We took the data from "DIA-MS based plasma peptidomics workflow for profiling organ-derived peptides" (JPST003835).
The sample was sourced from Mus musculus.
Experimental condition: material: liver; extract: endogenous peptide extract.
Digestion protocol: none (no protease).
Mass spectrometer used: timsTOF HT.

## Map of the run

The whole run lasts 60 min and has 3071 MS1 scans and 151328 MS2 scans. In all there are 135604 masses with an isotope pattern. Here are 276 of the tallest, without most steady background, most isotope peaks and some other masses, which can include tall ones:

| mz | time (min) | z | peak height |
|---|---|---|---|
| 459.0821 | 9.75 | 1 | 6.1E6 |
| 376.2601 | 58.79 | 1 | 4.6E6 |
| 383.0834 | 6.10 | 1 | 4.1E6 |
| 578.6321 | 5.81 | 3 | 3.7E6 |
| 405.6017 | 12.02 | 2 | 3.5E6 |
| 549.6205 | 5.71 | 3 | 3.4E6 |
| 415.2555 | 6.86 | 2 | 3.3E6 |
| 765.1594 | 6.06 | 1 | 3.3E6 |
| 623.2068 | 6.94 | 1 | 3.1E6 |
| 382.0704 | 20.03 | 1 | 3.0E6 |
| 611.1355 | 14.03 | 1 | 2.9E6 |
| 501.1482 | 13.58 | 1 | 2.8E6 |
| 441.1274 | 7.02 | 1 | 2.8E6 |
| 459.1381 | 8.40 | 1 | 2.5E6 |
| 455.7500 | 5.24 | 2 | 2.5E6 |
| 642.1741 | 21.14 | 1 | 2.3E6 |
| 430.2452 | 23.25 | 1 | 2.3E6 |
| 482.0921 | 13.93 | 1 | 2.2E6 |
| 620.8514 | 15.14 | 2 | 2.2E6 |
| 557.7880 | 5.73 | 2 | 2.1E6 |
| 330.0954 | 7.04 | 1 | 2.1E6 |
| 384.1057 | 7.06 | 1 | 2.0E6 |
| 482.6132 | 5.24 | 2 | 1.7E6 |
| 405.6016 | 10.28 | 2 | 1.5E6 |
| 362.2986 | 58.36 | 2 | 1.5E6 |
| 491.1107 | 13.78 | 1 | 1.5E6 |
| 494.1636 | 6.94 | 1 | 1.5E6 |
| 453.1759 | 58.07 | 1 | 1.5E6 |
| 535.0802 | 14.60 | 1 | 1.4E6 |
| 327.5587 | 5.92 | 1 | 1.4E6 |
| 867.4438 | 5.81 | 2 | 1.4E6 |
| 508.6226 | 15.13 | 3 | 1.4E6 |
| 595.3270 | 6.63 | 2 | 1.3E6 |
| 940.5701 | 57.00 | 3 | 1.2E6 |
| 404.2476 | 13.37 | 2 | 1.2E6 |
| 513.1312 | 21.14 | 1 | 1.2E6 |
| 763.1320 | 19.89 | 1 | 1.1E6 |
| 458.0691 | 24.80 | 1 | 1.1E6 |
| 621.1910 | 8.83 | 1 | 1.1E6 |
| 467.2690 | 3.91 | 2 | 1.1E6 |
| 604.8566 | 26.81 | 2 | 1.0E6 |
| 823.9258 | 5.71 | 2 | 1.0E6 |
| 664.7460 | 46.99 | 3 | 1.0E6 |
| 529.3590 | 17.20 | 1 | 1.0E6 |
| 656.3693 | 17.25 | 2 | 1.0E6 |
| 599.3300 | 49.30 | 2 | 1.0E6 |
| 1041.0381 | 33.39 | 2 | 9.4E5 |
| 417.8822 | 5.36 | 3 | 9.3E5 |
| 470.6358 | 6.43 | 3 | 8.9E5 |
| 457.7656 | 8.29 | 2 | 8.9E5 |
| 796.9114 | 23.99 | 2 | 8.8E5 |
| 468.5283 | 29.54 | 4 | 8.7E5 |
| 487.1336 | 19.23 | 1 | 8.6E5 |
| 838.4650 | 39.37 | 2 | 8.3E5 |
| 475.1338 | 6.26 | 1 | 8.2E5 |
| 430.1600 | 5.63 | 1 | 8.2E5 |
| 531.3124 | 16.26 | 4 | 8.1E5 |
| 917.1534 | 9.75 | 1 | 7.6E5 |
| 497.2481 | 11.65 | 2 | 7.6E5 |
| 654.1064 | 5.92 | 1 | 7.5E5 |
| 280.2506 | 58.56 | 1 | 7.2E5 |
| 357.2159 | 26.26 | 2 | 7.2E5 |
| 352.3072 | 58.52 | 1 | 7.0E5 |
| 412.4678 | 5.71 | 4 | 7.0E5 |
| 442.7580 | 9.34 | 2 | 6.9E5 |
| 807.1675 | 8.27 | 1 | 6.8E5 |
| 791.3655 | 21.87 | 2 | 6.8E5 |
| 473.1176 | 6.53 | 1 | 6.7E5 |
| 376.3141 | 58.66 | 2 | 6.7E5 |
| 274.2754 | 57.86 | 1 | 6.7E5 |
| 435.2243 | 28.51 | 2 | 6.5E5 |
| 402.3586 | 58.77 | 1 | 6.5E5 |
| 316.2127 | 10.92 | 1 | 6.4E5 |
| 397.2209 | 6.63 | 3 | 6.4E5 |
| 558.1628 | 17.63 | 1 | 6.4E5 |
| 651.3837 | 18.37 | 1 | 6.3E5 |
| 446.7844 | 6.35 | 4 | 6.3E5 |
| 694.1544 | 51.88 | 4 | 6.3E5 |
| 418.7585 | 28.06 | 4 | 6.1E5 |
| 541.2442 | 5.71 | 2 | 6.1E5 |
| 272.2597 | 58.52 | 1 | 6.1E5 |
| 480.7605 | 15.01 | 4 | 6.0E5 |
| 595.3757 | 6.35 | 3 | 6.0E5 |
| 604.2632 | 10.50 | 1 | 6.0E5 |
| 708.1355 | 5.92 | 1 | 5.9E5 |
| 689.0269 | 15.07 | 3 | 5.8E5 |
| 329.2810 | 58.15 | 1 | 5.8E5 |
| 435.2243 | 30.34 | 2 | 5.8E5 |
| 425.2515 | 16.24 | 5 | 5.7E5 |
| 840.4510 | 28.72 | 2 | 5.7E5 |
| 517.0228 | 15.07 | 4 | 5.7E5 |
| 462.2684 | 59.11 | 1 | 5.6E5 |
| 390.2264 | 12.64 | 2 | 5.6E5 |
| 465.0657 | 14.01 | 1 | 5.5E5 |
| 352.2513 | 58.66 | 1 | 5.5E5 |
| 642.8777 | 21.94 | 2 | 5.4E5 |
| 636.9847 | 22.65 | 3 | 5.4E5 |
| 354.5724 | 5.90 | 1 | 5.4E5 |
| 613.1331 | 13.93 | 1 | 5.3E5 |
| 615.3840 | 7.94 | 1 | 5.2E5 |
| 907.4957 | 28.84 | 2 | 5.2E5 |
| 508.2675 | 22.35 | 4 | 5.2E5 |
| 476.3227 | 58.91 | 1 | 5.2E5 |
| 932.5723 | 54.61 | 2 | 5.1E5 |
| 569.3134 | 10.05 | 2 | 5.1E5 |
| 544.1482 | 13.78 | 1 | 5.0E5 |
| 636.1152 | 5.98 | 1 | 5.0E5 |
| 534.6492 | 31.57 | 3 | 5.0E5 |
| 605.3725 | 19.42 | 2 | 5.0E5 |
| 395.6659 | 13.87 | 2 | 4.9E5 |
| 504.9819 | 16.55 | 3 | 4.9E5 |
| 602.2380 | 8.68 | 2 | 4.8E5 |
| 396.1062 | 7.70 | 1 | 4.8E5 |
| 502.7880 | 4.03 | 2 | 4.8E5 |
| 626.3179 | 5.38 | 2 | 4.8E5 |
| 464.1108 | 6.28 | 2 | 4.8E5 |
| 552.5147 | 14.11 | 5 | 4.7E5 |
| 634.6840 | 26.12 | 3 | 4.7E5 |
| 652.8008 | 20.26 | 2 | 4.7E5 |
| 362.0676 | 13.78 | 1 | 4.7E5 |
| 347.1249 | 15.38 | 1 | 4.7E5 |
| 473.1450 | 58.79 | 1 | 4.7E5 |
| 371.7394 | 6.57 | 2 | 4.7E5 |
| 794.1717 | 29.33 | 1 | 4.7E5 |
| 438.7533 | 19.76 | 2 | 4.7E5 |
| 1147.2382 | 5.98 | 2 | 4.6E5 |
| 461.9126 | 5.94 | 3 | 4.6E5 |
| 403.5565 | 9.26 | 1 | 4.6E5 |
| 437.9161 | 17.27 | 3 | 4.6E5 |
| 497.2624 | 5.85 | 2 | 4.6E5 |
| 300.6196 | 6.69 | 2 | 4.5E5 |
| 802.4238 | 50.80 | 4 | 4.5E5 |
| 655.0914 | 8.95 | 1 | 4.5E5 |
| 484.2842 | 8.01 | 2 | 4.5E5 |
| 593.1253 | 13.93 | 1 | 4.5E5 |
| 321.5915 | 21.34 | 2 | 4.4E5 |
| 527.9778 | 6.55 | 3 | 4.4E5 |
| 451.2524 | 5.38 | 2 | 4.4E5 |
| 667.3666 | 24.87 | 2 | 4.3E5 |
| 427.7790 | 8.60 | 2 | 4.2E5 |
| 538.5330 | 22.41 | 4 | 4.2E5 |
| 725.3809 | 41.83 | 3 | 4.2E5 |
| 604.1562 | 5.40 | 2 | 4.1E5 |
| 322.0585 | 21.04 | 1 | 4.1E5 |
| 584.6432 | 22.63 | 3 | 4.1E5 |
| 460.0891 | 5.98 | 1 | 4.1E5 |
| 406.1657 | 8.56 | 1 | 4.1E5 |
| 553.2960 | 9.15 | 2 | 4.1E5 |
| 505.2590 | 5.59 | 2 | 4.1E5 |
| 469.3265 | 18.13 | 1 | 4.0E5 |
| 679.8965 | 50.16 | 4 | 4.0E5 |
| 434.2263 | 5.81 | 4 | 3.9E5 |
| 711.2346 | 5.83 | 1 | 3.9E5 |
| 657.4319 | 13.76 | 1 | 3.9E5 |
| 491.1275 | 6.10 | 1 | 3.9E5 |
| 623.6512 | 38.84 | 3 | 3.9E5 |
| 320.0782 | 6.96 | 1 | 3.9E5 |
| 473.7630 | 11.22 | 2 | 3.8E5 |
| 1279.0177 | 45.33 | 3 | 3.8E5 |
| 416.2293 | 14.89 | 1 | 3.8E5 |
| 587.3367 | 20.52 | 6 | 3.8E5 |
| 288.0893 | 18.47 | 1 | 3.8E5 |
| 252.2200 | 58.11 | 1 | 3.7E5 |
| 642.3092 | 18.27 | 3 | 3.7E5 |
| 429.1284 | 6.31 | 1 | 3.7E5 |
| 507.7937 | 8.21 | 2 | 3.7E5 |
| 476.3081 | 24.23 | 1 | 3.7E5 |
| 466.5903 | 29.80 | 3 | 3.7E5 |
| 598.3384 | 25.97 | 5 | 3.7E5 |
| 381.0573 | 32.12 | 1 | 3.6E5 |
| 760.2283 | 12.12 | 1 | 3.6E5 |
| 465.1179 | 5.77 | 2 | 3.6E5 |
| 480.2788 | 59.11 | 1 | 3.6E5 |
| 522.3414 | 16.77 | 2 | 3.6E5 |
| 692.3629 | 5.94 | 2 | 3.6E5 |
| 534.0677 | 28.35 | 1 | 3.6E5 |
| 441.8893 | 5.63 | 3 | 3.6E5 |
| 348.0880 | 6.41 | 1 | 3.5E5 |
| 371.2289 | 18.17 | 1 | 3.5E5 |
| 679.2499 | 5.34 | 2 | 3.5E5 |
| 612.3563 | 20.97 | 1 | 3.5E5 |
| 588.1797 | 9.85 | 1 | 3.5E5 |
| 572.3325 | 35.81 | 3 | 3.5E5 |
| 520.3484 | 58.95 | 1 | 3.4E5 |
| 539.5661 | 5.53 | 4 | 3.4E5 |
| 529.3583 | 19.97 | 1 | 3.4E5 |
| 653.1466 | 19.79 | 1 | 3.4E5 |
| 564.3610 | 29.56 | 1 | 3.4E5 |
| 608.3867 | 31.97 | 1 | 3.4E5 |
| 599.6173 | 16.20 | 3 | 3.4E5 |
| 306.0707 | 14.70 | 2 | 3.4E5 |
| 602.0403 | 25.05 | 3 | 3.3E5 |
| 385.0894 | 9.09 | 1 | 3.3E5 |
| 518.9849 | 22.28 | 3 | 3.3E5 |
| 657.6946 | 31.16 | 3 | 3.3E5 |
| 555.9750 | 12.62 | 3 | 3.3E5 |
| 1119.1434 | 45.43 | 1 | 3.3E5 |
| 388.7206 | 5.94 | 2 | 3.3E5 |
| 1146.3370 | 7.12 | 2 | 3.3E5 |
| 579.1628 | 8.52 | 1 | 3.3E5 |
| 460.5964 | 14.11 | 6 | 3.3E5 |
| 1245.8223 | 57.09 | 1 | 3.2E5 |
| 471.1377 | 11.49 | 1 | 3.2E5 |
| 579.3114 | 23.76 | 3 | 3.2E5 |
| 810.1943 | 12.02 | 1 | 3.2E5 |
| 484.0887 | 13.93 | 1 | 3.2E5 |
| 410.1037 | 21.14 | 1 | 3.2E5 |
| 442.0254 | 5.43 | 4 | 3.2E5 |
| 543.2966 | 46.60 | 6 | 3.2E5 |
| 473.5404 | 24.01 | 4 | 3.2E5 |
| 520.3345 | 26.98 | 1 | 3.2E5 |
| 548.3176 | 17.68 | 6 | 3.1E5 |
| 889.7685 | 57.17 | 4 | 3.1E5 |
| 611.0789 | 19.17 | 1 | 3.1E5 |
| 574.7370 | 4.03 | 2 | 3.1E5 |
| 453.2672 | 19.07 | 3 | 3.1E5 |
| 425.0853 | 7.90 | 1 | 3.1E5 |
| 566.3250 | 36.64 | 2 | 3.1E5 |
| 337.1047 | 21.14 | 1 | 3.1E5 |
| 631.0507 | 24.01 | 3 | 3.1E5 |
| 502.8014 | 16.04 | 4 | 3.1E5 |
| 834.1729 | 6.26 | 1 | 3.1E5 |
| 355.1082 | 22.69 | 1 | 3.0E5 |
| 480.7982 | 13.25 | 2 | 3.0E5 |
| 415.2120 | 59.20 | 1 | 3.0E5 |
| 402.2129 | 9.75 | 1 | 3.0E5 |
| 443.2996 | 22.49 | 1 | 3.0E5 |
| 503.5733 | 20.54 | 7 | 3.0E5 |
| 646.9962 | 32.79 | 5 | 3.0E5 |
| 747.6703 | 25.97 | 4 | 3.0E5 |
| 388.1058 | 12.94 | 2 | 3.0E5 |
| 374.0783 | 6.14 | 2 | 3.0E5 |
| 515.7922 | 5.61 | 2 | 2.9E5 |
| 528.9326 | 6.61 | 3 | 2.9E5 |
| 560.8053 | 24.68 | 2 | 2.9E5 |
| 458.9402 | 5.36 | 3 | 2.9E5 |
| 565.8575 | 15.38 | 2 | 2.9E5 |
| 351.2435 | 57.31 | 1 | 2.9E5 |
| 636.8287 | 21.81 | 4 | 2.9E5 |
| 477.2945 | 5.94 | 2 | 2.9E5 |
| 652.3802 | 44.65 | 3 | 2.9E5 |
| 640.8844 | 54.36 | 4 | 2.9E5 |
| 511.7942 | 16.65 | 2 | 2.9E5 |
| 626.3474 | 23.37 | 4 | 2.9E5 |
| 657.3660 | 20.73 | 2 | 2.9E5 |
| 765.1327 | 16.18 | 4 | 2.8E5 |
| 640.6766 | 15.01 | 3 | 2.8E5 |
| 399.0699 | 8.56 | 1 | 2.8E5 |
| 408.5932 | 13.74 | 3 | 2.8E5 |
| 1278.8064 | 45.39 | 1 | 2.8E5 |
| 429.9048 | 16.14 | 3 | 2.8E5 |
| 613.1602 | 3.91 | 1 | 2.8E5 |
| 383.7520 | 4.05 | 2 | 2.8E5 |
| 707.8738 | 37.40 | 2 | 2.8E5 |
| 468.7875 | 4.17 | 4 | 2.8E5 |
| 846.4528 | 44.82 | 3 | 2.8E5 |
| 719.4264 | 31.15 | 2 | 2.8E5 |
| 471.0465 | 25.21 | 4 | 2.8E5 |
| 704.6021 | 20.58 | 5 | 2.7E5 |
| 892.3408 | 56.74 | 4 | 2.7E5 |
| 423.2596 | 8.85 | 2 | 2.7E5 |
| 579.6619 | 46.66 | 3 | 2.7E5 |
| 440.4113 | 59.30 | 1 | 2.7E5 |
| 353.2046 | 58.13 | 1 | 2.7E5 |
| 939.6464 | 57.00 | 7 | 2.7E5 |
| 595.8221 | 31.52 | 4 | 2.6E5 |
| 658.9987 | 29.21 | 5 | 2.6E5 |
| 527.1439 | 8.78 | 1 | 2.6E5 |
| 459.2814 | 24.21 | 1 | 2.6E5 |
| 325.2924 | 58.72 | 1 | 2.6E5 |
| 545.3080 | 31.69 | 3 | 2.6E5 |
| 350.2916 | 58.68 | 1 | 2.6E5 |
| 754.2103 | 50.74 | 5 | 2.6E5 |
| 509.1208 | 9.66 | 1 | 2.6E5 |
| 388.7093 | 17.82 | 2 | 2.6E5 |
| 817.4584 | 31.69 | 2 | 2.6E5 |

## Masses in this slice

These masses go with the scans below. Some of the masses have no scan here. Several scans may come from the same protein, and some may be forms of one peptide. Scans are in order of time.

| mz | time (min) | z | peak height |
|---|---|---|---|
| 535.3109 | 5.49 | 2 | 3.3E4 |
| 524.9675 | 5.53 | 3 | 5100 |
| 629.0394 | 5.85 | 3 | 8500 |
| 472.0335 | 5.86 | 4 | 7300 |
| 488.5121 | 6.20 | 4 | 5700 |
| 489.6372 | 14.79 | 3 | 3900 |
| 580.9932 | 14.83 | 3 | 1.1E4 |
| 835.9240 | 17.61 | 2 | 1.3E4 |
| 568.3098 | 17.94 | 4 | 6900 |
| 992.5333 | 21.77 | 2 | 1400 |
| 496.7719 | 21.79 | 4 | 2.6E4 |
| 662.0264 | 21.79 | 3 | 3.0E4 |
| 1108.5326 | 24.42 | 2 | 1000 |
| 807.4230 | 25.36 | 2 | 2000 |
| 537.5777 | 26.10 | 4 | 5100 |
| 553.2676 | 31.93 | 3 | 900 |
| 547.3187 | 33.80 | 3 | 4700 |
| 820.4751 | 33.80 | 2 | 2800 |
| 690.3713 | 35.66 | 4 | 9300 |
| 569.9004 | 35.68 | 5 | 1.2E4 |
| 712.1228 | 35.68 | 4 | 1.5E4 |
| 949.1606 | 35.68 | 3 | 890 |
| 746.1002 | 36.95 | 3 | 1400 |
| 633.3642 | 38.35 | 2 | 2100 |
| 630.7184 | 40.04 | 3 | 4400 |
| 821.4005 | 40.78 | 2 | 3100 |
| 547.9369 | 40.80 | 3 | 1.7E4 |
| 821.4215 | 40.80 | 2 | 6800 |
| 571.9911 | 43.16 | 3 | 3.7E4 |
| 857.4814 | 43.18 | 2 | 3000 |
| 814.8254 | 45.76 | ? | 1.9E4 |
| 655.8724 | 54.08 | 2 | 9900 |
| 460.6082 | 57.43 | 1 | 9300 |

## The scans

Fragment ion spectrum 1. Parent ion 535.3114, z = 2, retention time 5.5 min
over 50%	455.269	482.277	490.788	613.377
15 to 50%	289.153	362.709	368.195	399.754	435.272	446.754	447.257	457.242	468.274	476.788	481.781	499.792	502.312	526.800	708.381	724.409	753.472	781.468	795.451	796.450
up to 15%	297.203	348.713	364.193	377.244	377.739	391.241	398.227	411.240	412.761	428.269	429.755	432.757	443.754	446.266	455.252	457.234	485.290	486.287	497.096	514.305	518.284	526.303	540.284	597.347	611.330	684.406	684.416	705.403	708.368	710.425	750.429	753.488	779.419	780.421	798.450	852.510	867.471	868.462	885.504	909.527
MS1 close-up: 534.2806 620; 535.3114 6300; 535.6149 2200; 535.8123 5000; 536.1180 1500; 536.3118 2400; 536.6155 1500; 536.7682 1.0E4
Peptide: AISRGKPAQAA, 99%
Protein: 17-beta-hydroxysteroid dehydrogenase type 6 (Hsd17b6, Q9R092)
Assignments:
y3 289.15
y5 457.24
y8 798.45
y9 885.50
y10++ 499.79
b4 428.27
b5 485.29
b6 613.38
b7 710.43
b8 781.47
b8++ 391.24
b9 909.53
b9++ 455.27
b10++ 490.79
y9-H2O 867.47
y9-NH3 868.46
b4-NH3 411.24
b9-H2O++ 446.27
b9-NH3++ 446.75
b10-H2O++ 481.78
b10-NH3++ 482.28
a8 753.47
prec-H2O++ 526.30
prec-NH3++ 526.80
internal PAQA 368.20

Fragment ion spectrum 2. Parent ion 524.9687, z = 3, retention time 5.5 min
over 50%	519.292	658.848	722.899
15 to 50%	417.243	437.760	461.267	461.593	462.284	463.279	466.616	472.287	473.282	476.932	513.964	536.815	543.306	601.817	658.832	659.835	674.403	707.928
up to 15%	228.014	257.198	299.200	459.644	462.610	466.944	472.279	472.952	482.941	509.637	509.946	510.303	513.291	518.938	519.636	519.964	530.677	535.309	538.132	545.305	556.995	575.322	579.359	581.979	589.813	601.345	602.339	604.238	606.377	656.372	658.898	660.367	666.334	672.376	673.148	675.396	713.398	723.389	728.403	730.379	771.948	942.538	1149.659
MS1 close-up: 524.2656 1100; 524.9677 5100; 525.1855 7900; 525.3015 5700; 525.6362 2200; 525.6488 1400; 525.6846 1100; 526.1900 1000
Peptide: KKDELERVAKSNR, 99%
Protein: Small ribosomal subunit protein uS7 (Rps5, P97461)
Assignments:
y5 575.32
y6 674.40
y9++ 536.82
y10++ 601.35
y11++ 658.85
y12++ 722.90
b2 257.20
b9++ 535.31
y6-H2O 656.37
prec-NH3+++ 519.29

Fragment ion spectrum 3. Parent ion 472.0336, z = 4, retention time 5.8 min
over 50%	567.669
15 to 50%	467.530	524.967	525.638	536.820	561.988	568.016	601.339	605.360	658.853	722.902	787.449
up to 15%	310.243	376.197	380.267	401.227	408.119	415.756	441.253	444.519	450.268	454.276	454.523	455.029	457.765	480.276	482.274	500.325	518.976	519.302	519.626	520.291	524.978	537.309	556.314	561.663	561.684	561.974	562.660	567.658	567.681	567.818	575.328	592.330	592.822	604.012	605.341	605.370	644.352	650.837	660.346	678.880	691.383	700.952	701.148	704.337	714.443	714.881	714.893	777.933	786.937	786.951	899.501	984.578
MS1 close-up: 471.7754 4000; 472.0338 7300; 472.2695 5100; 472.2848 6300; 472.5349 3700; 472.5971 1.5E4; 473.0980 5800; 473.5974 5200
Against scan 2, the neutral mass is about 312.22 Da heavier. Recurring here: that scan's y5, y9++, y10++, y11++ and y12++.
Peptide: AIKKKDELERVAKSNR, 99%
Protein: Small ribosomal subunit protein uS7 (Rps5, P97461)
Assignments:
y3 376.20
y5 575.33
y7++ 415.76
y8++ 480.28
y9++ 536.82
y10++ 601.34
y10+++ 401.23
y11++ 658.85
y12++ 722.90
y12+++ 482.27
y13++ 786.95
y13+++ 524.97
y14+++ 567.67
y15+++ 605.36
y15++++ 454.28
y10-H2O++ 592.33
y10-NH3++ 592.82
y13-H2O++ 777.93
b9-H2O++ 519.30
prec-H2O++++ 467.53
internal KKKD 500.33
y15++++ 13C 454.52

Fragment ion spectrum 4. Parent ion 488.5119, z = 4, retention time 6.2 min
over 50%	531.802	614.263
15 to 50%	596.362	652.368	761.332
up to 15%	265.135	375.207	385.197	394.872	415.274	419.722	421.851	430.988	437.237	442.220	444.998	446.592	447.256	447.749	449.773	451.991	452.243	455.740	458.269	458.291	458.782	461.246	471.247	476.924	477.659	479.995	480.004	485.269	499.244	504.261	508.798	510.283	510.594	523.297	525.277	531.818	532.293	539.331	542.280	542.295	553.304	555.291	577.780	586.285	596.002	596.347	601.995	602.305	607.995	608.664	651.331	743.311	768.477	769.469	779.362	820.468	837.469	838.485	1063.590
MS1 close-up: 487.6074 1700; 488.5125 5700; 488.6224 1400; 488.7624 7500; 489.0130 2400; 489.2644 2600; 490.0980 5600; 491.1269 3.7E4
Peptide: GGRGGGGDFKPQGKKTKFE, 99%
Protein: Nucleolin (Ncl, P09405)
Assignments:
y5 652.37
y7 837.47
y9++ 531.80
y11+++ 446.59
b5 385.20
b6 442.22
b7 499.24
b8 614.26
b9 761.33
b13++ 586.29
b18+++ 602.00
y7-NH3 820.47
y9-NH3++ 523.30
b9-H2O 743.31
b13-NH3++ 577.78
a7 471.25
internal PQGKK 539.33

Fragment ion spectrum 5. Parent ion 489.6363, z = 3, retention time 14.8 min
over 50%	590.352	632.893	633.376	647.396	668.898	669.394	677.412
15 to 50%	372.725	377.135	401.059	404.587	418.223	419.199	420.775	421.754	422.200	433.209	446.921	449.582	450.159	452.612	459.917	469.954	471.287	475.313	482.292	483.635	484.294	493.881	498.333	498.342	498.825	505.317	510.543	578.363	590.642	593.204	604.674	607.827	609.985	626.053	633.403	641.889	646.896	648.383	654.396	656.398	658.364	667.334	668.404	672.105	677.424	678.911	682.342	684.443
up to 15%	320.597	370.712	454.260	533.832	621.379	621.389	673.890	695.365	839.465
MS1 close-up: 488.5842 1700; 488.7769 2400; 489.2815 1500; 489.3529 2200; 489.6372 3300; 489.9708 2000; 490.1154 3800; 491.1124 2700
Peptide: LAAQSRRSVPLLR, 99%
Protein: FAST kinase domain-containing protein 4 (Tbrg4, Q91YM4)
Assignments:
y4 498.34
y6 684.44
y7++ 420.78
y8++ 498.83
y11++ 641.89
y12++ 677.41
b11++ 590.35
b12++ 646.90
y9-NH3++ 533.83
y11-H2O++ 632.89
y11-NH3++ 633.38
y12-H2O++ 668.40
y12-NH3++ 668.90
prec-H2O+++ 483.64
y12-NH3++ 13C 669.39

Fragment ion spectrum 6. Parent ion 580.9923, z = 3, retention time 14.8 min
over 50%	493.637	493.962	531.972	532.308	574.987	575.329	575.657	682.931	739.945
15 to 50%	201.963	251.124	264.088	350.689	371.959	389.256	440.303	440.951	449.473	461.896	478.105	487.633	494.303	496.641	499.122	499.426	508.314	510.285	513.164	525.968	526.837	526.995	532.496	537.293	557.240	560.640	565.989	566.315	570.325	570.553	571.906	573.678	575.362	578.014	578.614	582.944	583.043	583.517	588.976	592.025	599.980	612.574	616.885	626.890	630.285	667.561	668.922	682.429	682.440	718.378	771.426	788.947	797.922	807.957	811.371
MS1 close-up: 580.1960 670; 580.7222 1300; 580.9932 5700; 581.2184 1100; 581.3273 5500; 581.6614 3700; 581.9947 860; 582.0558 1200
Peptide: QIRRGVTIKPTIDDE, 90%
Protein: Eukaryotic translation initiation factor 2 subunit 3, Y-linked (Eif2s3y, Q9Z0N2)
Assignments:
b9++ 526.84
b10++ 575.36
b12++ 682.43
b13++ 739.95
b11-H2O++ 616.89
b14-NH3++ 788.95
prec-H2O+++ 574.99

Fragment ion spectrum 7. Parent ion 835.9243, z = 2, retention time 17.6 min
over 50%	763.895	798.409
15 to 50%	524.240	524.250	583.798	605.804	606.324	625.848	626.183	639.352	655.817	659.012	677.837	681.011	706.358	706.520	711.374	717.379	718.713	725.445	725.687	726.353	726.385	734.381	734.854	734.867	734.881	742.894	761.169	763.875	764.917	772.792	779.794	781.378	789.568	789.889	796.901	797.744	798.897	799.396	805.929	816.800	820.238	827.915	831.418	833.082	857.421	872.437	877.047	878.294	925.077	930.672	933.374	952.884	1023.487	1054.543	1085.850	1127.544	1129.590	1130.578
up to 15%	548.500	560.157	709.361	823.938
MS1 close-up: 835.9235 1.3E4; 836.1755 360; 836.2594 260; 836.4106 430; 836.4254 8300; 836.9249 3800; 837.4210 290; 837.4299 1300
Peptide: GSPQTAKEGPSSLNLQG, 90%
Protein: Clustered mitochondria protein homolog (Cluh, Q5SW19)
Assignments:
y9 872.44
y11 1129.59
y15++ 763.90
b8 799.40
b12 1127.54
b14++ 677.84
b15++ 734.38
b16++ 798.41
y14-H2O++ 706.36
y16-NH3++ 798.90
b6-H2O 524.25
b8-H2O 781.38
b11-NH3 1023.49
b16-NH3++ 789.89
b15++ 13C 734.88

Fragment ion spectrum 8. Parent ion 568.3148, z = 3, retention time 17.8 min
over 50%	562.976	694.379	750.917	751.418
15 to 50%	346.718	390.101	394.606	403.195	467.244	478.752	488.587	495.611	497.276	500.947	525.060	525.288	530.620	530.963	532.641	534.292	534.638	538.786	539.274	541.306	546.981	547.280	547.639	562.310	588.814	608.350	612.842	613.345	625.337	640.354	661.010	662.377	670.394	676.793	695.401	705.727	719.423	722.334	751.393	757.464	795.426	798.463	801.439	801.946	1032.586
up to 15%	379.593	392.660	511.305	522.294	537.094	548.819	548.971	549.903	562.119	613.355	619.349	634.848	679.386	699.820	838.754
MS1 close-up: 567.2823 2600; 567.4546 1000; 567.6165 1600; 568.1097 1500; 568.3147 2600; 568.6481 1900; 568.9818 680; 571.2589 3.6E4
Peptide: none found

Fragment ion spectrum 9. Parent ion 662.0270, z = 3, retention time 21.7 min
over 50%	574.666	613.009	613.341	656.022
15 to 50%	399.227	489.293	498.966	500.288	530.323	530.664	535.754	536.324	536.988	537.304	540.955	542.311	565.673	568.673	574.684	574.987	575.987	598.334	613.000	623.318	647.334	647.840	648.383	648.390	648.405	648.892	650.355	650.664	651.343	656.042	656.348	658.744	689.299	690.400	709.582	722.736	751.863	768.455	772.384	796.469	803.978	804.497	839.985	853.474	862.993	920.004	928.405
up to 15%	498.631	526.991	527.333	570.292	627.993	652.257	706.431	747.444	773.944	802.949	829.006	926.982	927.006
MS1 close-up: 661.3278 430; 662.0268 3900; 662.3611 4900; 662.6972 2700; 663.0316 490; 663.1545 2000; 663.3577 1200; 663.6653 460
Peptide: WGQIRRGVTIKPTIDDE, 90%
Protein: Eukaryotic translation initiation factor 2 subunit 3, Y-linked (Eif2s3y, Q9Z0N2)
Assignments:
y6 689.30
b6++ 399.23
b11++ 648.39
b13++ 747.44
b14++ 803.98
prec-H2O+++ 656.02
prec-NH3+++ 656.35
b11++ 13C 648.89

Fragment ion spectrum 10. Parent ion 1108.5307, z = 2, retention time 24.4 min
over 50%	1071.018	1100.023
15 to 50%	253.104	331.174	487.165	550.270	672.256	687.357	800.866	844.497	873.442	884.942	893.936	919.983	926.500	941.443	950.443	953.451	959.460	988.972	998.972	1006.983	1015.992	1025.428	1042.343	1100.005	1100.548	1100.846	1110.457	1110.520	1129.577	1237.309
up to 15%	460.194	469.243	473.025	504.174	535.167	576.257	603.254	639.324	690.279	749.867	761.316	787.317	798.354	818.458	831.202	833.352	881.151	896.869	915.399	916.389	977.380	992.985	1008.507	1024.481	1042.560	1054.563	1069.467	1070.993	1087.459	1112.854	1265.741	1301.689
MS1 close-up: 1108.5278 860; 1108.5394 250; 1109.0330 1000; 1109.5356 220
Against scan 7, the neutral mass is about 545.21 Da heavier. Shared peaks include that scan's y11. Shifted by that mass, divided by the ion's charge: scan 7's b14++ to 950.44 (b19++ here), b15++ to 1006.98 (b20++ here), b16++ to 1071.02 (b21++ here).
Peptide: AVEDMGSPQTAKEGPSSLNLQG, 90%
Protein: Clustered mitochondria protein homolog (Cluh, Q5SW19)
Assignments:
y11 1129.58
y13 1301.69
b6 603.25
b7 690.28
b8 787.32
b9 915.40
b11 1087.46
b19++ 950.44
b20++ 1006.98
b21++ 1071.02
b7-H2O 672.26
b11-H2O 1069.47
b19-H2O++ 941.44
prec-NH3++ 1100.02

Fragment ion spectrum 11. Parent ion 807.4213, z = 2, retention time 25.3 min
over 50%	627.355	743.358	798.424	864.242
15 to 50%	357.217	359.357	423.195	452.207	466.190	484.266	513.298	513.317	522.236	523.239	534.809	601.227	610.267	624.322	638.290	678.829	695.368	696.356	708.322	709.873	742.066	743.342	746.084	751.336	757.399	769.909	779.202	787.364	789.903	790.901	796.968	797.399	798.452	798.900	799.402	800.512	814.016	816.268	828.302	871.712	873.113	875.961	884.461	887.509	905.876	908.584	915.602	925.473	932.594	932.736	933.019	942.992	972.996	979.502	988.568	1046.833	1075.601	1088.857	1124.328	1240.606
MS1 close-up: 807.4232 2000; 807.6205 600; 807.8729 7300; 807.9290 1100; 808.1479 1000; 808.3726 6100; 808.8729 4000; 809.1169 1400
Peptide: QPQNASTFINRPALG, 99%
Protein: 4-aminobutyrate aminotransferase, mitochondrial (Abat, P61922)
Assignments:
y4 357.22
y5 513.32
y6 627.36
y8 887.51
y9 988.57
y10 1075.60
b14++ 769.91
b5-NH3 522.24
b11-NH3 1240.61
prec-H2O++ 798.42
prec-NH3++ 798.90
prec-NH3++ 13C 799.40

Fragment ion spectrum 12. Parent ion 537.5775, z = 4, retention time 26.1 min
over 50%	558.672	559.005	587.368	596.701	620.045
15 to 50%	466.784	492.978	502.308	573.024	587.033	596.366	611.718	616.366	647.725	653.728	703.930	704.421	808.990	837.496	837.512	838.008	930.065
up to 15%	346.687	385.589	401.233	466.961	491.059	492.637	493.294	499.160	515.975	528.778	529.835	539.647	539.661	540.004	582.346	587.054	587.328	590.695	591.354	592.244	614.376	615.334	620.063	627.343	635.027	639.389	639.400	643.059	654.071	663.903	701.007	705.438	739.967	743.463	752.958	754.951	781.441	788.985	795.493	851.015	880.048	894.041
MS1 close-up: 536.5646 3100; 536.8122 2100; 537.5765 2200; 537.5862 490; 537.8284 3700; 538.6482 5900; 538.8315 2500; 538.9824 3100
Peptide: RKRTPRHAGIMITIVWVI, 70%
Protein: 5-hydroxytryptamine receptor 1F (Htr1f, Q02284), if the peptide is right
Assignments:
y13++ 754.95
b5 639.40
b6 795.49
b7++ 466.78
b8++ 502.31
b10++ 587.37
b8-H2O++ 493.29

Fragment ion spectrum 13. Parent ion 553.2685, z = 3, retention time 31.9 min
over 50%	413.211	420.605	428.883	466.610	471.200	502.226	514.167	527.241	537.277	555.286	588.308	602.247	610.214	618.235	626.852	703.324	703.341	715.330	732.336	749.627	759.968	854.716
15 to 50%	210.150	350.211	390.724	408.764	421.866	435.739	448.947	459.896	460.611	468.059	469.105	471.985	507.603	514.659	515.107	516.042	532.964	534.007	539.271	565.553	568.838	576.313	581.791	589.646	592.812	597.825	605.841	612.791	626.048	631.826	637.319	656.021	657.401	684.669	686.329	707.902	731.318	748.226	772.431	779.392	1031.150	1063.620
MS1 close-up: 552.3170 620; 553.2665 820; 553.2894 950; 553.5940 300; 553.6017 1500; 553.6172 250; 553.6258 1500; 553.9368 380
Peptide: AFHDM(+15.99)IQLMNTAHL, 90%
Protein: Peroxisomal carnitine O-octanoyltransferase (Crot, Q9DC50)
Assignments:
y5 555.29
y6 686.33
b4 471.20
b5 618.24
b6 731.32
y5-H2O 537.28
a6 703.32

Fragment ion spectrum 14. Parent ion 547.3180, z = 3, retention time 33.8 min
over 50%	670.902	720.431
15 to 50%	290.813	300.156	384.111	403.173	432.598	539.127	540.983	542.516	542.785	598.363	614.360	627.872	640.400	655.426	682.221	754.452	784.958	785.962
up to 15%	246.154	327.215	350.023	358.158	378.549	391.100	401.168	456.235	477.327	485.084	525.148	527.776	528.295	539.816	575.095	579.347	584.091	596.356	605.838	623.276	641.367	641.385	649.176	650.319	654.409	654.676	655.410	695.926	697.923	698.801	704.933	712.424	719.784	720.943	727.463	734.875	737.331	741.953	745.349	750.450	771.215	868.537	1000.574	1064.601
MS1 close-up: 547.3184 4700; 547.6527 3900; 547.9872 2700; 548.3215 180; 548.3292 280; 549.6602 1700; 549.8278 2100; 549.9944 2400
Peptide: AEVINIIKREDLLN, 99%
Protein: 4-aminobutyrate aminotransferase, mitochondrial (Abat, P61922)
Assignments:
y8 1000.57
y10++ 614.36
y11++ 670.90
y12++ 720.43
y13++ 784.96
b3 300.16
b11++ 641.37
b13++ 754.45
y10-NH3++ 605.84

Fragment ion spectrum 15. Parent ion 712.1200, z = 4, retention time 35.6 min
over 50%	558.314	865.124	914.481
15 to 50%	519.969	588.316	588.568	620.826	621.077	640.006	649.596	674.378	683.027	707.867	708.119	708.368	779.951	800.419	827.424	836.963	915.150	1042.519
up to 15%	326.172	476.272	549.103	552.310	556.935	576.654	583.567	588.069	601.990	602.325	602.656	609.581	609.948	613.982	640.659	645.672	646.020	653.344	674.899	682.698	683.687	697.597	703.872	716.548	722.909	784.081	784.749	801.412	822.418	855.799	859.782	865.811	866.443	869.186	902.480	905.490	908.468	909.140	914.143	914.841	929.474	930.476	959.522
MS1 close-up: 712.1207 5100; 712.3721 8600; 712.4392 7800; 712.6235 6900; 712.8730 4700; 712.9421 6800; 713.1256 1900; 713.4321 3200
Peptide: REKLPVHKSGNTPLDMNQFRMLFS, 90%
Protein: Peroxisomal carnitine O-octanoyltransferase (Crot, Q9DC50)
Assignments:
y5 653.34
y6 800.42
y8 1042.52
b12++ 674.38
b13++ 722.91
b14+++ 519.97
b15++ 836.96
b15+++ 558.31
b16++ 902.48
b16+++ 601.99
b17+++ 640.01
b18+++ 682.70
b21+++ 827.42
b22+++ 865.12
b23+++ 914.14
prec-NH3++++ 707.87
internal PLD 326.17
b16+++ 13C 602.33
b16+++ 13C2 602.66
prec-NH3++++ 13C 708.12
prec-NH3++++ 13C2 708.37

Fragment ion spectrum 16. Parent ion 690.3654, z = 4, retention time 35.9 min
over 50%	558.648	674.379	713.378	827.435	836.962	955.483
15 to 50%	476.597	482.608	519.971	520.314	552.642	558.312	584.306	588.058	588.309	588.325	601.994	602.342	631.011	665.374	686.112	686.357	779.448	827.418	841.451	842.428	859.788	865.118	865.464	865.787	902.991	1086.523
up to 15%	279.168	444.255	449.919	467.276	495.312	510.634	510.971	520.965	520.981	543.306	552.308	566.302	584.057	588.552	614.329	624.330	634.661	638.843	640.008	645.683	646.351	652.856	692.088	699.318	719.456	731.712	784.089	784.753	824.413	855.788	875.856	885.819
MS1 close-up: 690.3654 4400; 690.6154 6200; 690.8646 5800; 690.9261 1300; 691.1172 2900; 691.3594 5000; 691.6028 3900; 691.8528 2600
Compared with scan 15, the neutral mass is about 87.02 Da lighter. Recurring here: that scan's b12++, b14+++, b15++, b15+++, b16+++, b17+++, b21+++ and b22+++. Moved by the same mass: that scan's y8 to 955.48 (y7 here).
Peptide: REKLPVHKSGNTPLDMNQFRMLF, 90%
Protein: Peroxisomal carnitine O-octanoyltransferase (Crot, Q9DC50)
Assignments:
y2 279.17
y4 566.30
y5 713.38
y6 841.45
y7 955.48
y8 1086.52
b12++ 674.38
b12+++ 449.92
b14++ 779.45
b14+++ 519.97
b15++ 836.96
b15+++ 558.31
b16+++ 601.99
b17+++ 640.01
b19+++ 731.71
b21+++ 827.44
b22+++ 865.12
y6-NH3 824.41
b12-H2O++ 665.37
prec-NH3++++ 686.11
internal PLDMNQ 699.32
prec-NH3++++ 13C 686.36

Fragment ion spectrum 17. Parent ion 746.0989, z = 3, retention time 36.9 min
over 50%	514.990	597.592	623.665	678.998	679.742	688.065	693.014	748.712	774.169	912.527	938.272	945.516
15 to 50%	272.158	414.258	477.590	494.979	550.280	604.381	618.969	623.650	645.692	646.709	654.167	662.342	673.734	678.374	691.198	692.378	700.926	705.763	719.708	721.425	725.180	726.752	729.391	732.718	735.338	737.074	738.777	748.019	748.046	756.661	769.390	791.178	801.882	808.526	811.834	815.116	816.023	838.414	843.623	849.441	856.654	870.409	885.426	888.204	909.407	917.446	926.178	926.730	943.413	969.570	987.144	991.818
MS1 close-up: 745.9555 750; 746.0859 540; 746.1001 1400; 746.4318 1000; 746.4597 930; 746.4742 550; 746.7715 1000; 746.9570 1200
Peptide: AEVINIIKREDLLNNVARVG, 60%
Protein: 4-aminobutyrate aminotransferase, mitochondrial (Abat, P61922), if the peptide is right
Assignments:
y7 729.39
y12++ 678.37
y16++ 912.53
a3 272.16

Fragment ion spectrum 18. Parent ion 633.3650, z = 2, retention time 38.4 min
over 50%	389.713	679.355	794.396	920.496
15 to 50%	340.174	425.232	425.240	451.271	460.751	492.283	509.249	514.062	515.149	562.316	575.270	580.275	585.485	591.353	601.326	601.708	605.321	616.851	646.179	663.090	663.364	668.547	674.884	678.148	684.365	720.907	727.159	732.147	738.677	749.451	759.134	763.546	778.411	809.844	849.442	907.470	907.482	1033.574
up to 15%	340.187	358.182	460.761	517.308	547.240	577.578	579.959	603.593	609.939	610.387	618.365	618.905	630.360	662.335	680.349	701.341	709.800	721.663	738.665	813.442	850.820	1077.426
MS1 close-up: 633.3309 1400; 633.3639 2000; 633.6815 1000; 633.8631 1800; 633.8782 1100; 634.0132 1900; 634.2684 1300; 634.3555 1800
Peptide: HGTNVAVVAAILT, 99%
Protein: Protein mono-ADP-ribosyltransferase PARP3 (Parp3, Q3ULW8)
Assignments:
b5 509.25
b6 580.28
b7 679.36
b7++ 340.17
b8 778.41
b8++ 389.71
b9 849.44
b9++ 425.23
b10 920.50
b10++ 460.75
b11 1033.57
b7-NH3 662.34

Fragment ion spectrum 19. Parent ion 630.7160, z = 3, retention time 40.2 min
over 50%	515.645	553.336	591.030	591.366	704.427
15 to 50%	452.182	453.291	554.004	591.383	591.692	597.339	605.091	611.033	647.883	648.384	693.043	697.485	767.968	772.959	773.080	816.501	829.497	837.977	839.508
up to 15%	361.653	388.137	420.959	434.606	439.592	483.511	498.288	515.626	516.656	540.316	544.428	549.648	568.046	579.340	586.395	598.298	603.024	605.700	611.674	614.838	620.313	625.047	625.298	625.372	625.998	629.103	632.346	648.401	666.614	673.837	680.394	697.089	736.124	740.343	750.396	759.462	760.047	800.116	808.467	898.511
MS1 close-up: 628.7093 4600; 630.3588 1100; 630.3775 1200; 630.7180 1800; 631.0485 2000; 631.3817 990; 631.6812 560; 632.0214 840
Peptide: TVRIVKHAFEIIHLLT, 90%
Protein: Small ribosomal subunit protein uS7 (Rps5, P97461)
Assignments:
y10++ 597.34
b6 697.49
b8++ 453.29
b11++ 647.88
b12++ 704.43
b13++ 772.96
b14++ 829.50
prec-NH3+++ 625.05
b11++ 13C 648.38

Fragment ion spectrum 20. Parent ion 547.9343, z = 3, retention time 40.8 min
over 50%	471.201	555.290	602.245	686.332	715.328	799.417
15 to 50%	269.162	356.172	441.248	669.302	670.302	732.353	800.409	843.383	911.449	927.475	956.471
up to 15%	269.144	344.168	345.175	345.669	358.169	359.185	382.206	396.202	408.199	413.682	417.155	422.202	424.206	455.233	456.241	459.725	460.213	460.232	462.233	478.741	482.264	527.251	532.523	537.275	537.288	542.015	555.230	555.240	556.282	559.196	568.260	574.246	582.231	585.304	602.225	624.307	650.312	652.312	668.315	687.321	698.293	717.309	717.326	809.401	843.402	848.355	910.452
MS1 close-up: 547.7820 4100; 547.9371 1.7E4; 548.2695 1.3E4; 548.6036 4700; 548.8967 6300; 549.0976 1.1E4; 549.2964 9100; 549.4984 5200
Relative to scan 13, this peptide measures about 16.00 Da lighter. Shared peaks include scan 13's b4, y5 and y6. Moved by the same mass: scan 13's b5 to 602.25, b6 to 715.33.
Peptide: AFHDMIQLMNTAHL, 99%
Protein: Peroxisomal carnitine O-octanoyltransferase (Crot, Q9DC50)
Assignments:
y2 269.16
y4 441.25
y5 555.29
y6 686.33
y7 799.42
y8 927.48
b3 356.17
b4 471.20
b5 602.25
b6 715.33
b6++ 358.17
b7 843.38
b7++ 422.20
b8 956.47
b8++ 478.74
b12++ 687.32
y5-H2O 537.28
y5-H2O++ 269.14
y6-H2O 668.32
y6-NH3 669.30
y8-NH3 910.45
y8-H2O++ 455.23
b7-NH3++ 413.68
a5 574.25

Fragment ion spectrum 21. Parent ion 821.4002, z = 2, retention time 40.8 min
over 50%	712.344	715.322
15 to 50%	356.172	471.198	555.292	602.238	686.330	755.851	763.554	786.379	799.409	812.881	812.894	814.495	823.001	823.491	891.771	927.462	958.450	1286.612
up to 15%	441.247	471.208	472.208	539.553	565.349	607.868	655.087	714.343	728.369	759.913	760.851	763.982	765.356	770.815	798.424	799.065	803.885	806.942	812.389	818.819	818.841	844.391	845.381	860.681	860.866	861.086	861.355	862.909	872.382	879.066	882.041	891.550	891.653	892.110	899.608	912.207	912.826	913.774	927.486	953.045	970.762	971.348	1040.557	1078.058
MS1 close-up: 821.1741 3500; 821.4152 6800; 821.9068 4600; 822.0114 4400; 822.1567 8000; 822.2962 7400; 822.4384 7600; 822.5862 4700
Same neutral mass as scan 20, in a different charge state and at about the same time. The peaks in common include that scan's b4, b5, b6, y4, y5, y6, y7 and y8.
Peptide: AFHDMIQLMNTAHL, 99%
Protein: Peroxisomal carnitine O-octanoyltransferase (Crot, Q9DC50)
Assignments:
y4 441.25
y5 555.29
y6 686.33
y7 799.41
y8 927.46
y9 1040.56
y11 1286.61
y12++ 712.34
b3 356.17
b4 471.20
b5 602.24
b6 715.32
b13++ 755.85
prec-H2O++ 812.39
prec-NH3++ 812.88
prec-H2O++ 13C 812.89

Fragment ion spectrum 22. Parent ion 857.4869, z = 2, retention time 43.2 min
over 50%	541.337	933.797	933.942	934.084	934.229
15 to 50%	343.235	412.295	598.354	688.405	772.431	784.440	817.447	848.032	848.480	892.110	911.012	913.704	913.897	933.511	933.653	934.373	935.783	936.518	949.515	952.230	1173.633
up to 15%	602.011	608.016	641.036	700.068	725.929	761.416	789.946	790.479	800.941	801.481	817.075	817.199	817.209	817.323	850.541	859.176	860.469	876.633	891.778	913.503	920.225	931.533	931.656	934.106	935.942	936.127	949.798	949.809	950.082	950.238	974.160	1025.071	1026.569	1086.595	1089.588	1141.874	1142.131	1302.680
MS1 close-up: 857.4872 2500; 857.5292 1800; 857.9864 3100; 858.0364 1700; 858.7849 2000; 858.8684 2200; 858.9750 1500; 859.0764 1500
Peptide: IGKLEGWELFPTPKV, 99%
Protein: NADH dehydrogenase [ubiquinone] 1 alpha subcomplex subunit 11 (Ndufa11, Q9D8B4)
Assignments:
y3 343.24
y6 688.41
y7 801.48
y11 1302.68
y13++ 772.43
y14++ 800.94
b4 412.30
b5 541.34
b6 598.35
b7 784.44
b9 1026.57
b10 1173.63
y8-NH3 913.50
b14-H2O++ 789.95
prec-H2O++ 848.48

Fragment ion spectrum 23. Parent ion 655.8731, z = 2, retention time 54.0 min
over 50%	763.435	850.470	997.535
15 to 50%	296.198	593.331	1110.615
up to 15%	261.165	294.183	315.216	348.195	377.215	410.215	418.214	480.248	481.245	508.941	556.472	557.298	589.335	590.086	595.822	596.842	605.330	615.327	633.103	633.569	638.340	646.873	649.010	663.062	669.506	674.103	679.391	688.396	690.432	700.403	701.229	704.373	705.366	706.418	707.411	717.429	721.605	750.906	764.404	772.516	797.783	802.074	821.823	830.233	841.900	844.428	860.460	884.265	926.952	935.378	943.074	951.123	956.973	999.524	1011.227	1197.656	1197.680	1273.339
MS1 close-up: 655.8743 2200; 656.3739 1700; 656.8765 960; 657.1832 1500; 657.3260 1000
Peptide: LSIFSGILADFK, 99%
Protein: 4-aminobutyrate aminotransferase, mitochondrial (Abat, P61922)
Assignments:
y2 294.18
y4 480.25
y5 593.33
y6 706.42
y7 763.44
y8 850.47
y9 997.54
y10 1110.62
y11 1197.66
b6 605.33
y6-H2O 688.40
b3-H2O 296.20
b7-H2O 700.40
prec-H2O++ 646.87
internal SIF 348.20

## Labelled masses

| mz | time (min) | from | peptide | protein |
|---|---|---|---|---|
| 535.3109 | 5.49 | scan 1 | AISRGKPAQAA | Hsd17b6 |
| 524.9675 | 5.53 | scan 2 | KKDELERVAKSNR | Rps5 |
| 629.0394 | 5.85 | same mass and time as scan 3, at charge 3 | AIKKKDELERVAKSNR | Rps5 |
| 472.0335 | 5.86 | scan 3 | AIKKKDELERVAKSNR | Rps5 |
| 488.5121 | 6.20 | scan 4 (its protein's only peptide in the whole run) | GGRGGGGDFKPQGKKTKFE | Ncl (rests on one peptide) |
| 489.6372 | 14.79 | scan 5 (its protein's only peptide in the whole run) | LAAQSRRSVPLLR | Tbrg4 (rests on one peptide) |
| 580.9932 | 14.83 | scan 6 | QIRRGVTIKPTIDDE | Eif2s3y |
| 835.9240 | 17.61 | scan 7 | GSPQTAKEGPSSLNLQG | Cluh |
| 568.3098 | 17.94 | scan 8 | unassigned | - |
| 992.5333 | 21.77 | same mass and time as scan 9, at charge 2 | WGQIRRGVTIKPTIDDE | Eif2s3y |
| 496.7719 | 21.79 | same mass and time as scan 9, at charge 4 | WGQIRRGVTIKPTIDDE | Eif2s3y |
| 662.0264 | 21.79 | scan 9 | WGQIRRGVTIKPTIDDE | Eif2s3y |
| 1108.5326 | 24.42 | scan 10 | AVEDMGSPQTAKEGPSSLNLQG | Cluh |
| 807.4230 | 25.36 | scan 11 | QPQNASTFINRPALG | Abat |
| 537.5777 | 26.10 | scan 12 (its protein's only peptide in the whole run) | RKRTPRHAGIMITIVWVI (uncertain) | Htr1f, if the peptide is right (rests on one peptide) |
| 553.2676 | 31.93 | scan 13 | AFHDM(+15.99)IQLMNTAHL | Crot |
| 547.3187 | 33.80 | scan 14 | AEVINIIKREDLLN | Abat |
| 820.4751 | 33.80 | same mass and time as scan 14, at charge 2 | AEVINIIKREDLLN | Abat |
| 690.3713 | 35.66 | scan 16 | REKLPVHKSGNTPLDMNQFRMLF | Crot |
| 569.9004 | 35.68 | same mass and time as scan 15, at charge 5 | REKLPVHKSGNTPLDMNQFRMLFS | Crot |
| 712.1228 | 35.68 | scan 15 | REKLPVHKSGNTPLDMNQFRMLFS | Crot |
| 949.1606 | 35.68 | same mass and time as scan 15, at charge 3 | REKLPVHKSGNTPLDMNQFRMLFS | Crot |
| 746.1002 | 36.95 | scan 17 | AEVINIIKREDLLNNVARVG (uncertain) | Abat, if the peptide is right |
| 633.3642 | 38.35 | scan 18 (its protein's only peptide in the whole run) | HGTNVAVVAAILT | Parp3 (rests on one peptide) |
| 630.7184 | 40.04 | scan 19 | TVRIVKHAFEIIHLLT | Rps5 |
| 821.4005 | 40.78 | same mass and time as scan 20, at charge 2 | AFHDMIQLMNTAHL | Crot |
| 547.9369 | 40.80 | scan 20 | AFHDMIQLMNTAHL | Crot |
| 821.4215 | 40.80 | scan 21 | AFHDMIQLMNTAHL | Crot |
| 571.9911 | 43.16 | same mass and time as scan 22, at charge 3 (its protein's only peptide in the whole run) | IGKLEGWELFPTPKV | Ndufa11 (rests on one peptide) |
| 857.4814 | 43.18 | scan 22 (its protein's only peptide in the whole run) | IGKLEGWELFPTPKV | Ndufa11 (rests on one peptide) |
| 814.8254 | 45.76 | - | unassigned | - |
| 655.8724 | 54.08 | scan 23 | LSIFSGILADFK | Abat |
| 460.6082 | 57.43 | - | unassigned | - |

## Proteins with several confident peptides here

- Scans 2, 3 and 19: 3 peptides of Small ribosomal subunit protein uS7 (Rps5, P97461). These scans cover residues 89-104 and 189-204 of its 204 residues.
- Scans 6 and 9: 2 peptides of Eukaryotic translation initiation factor 2 subunit 3, Y-linked (Eif2s3y, Q9Z0N2). These scans cover residues 456-472 of its 472 residues.
- Scans 7 and 10: 2 peptides of Clustered mitochondria protein homolog (Cluh, Q5SW19). These scans cover residues 1294-1315 of its 1315 residues.
- Scans 11, 14 and 23: 3 peptides of 4-aminobutyrate aminotransferase, mitochondrial (Abat, P61922). These scans cover residues 118-132, 393-406 and 489-500 of its 500 residues. Scan 17 may belong here too.
- Scans 13, 15, 16, 20 and 21: 3 peptides of Peroxisomal carnitine O-octanoyltransferase (Crot, Q9DC50). These scans cover residues 141-164 and 599-612 of its 612 residues.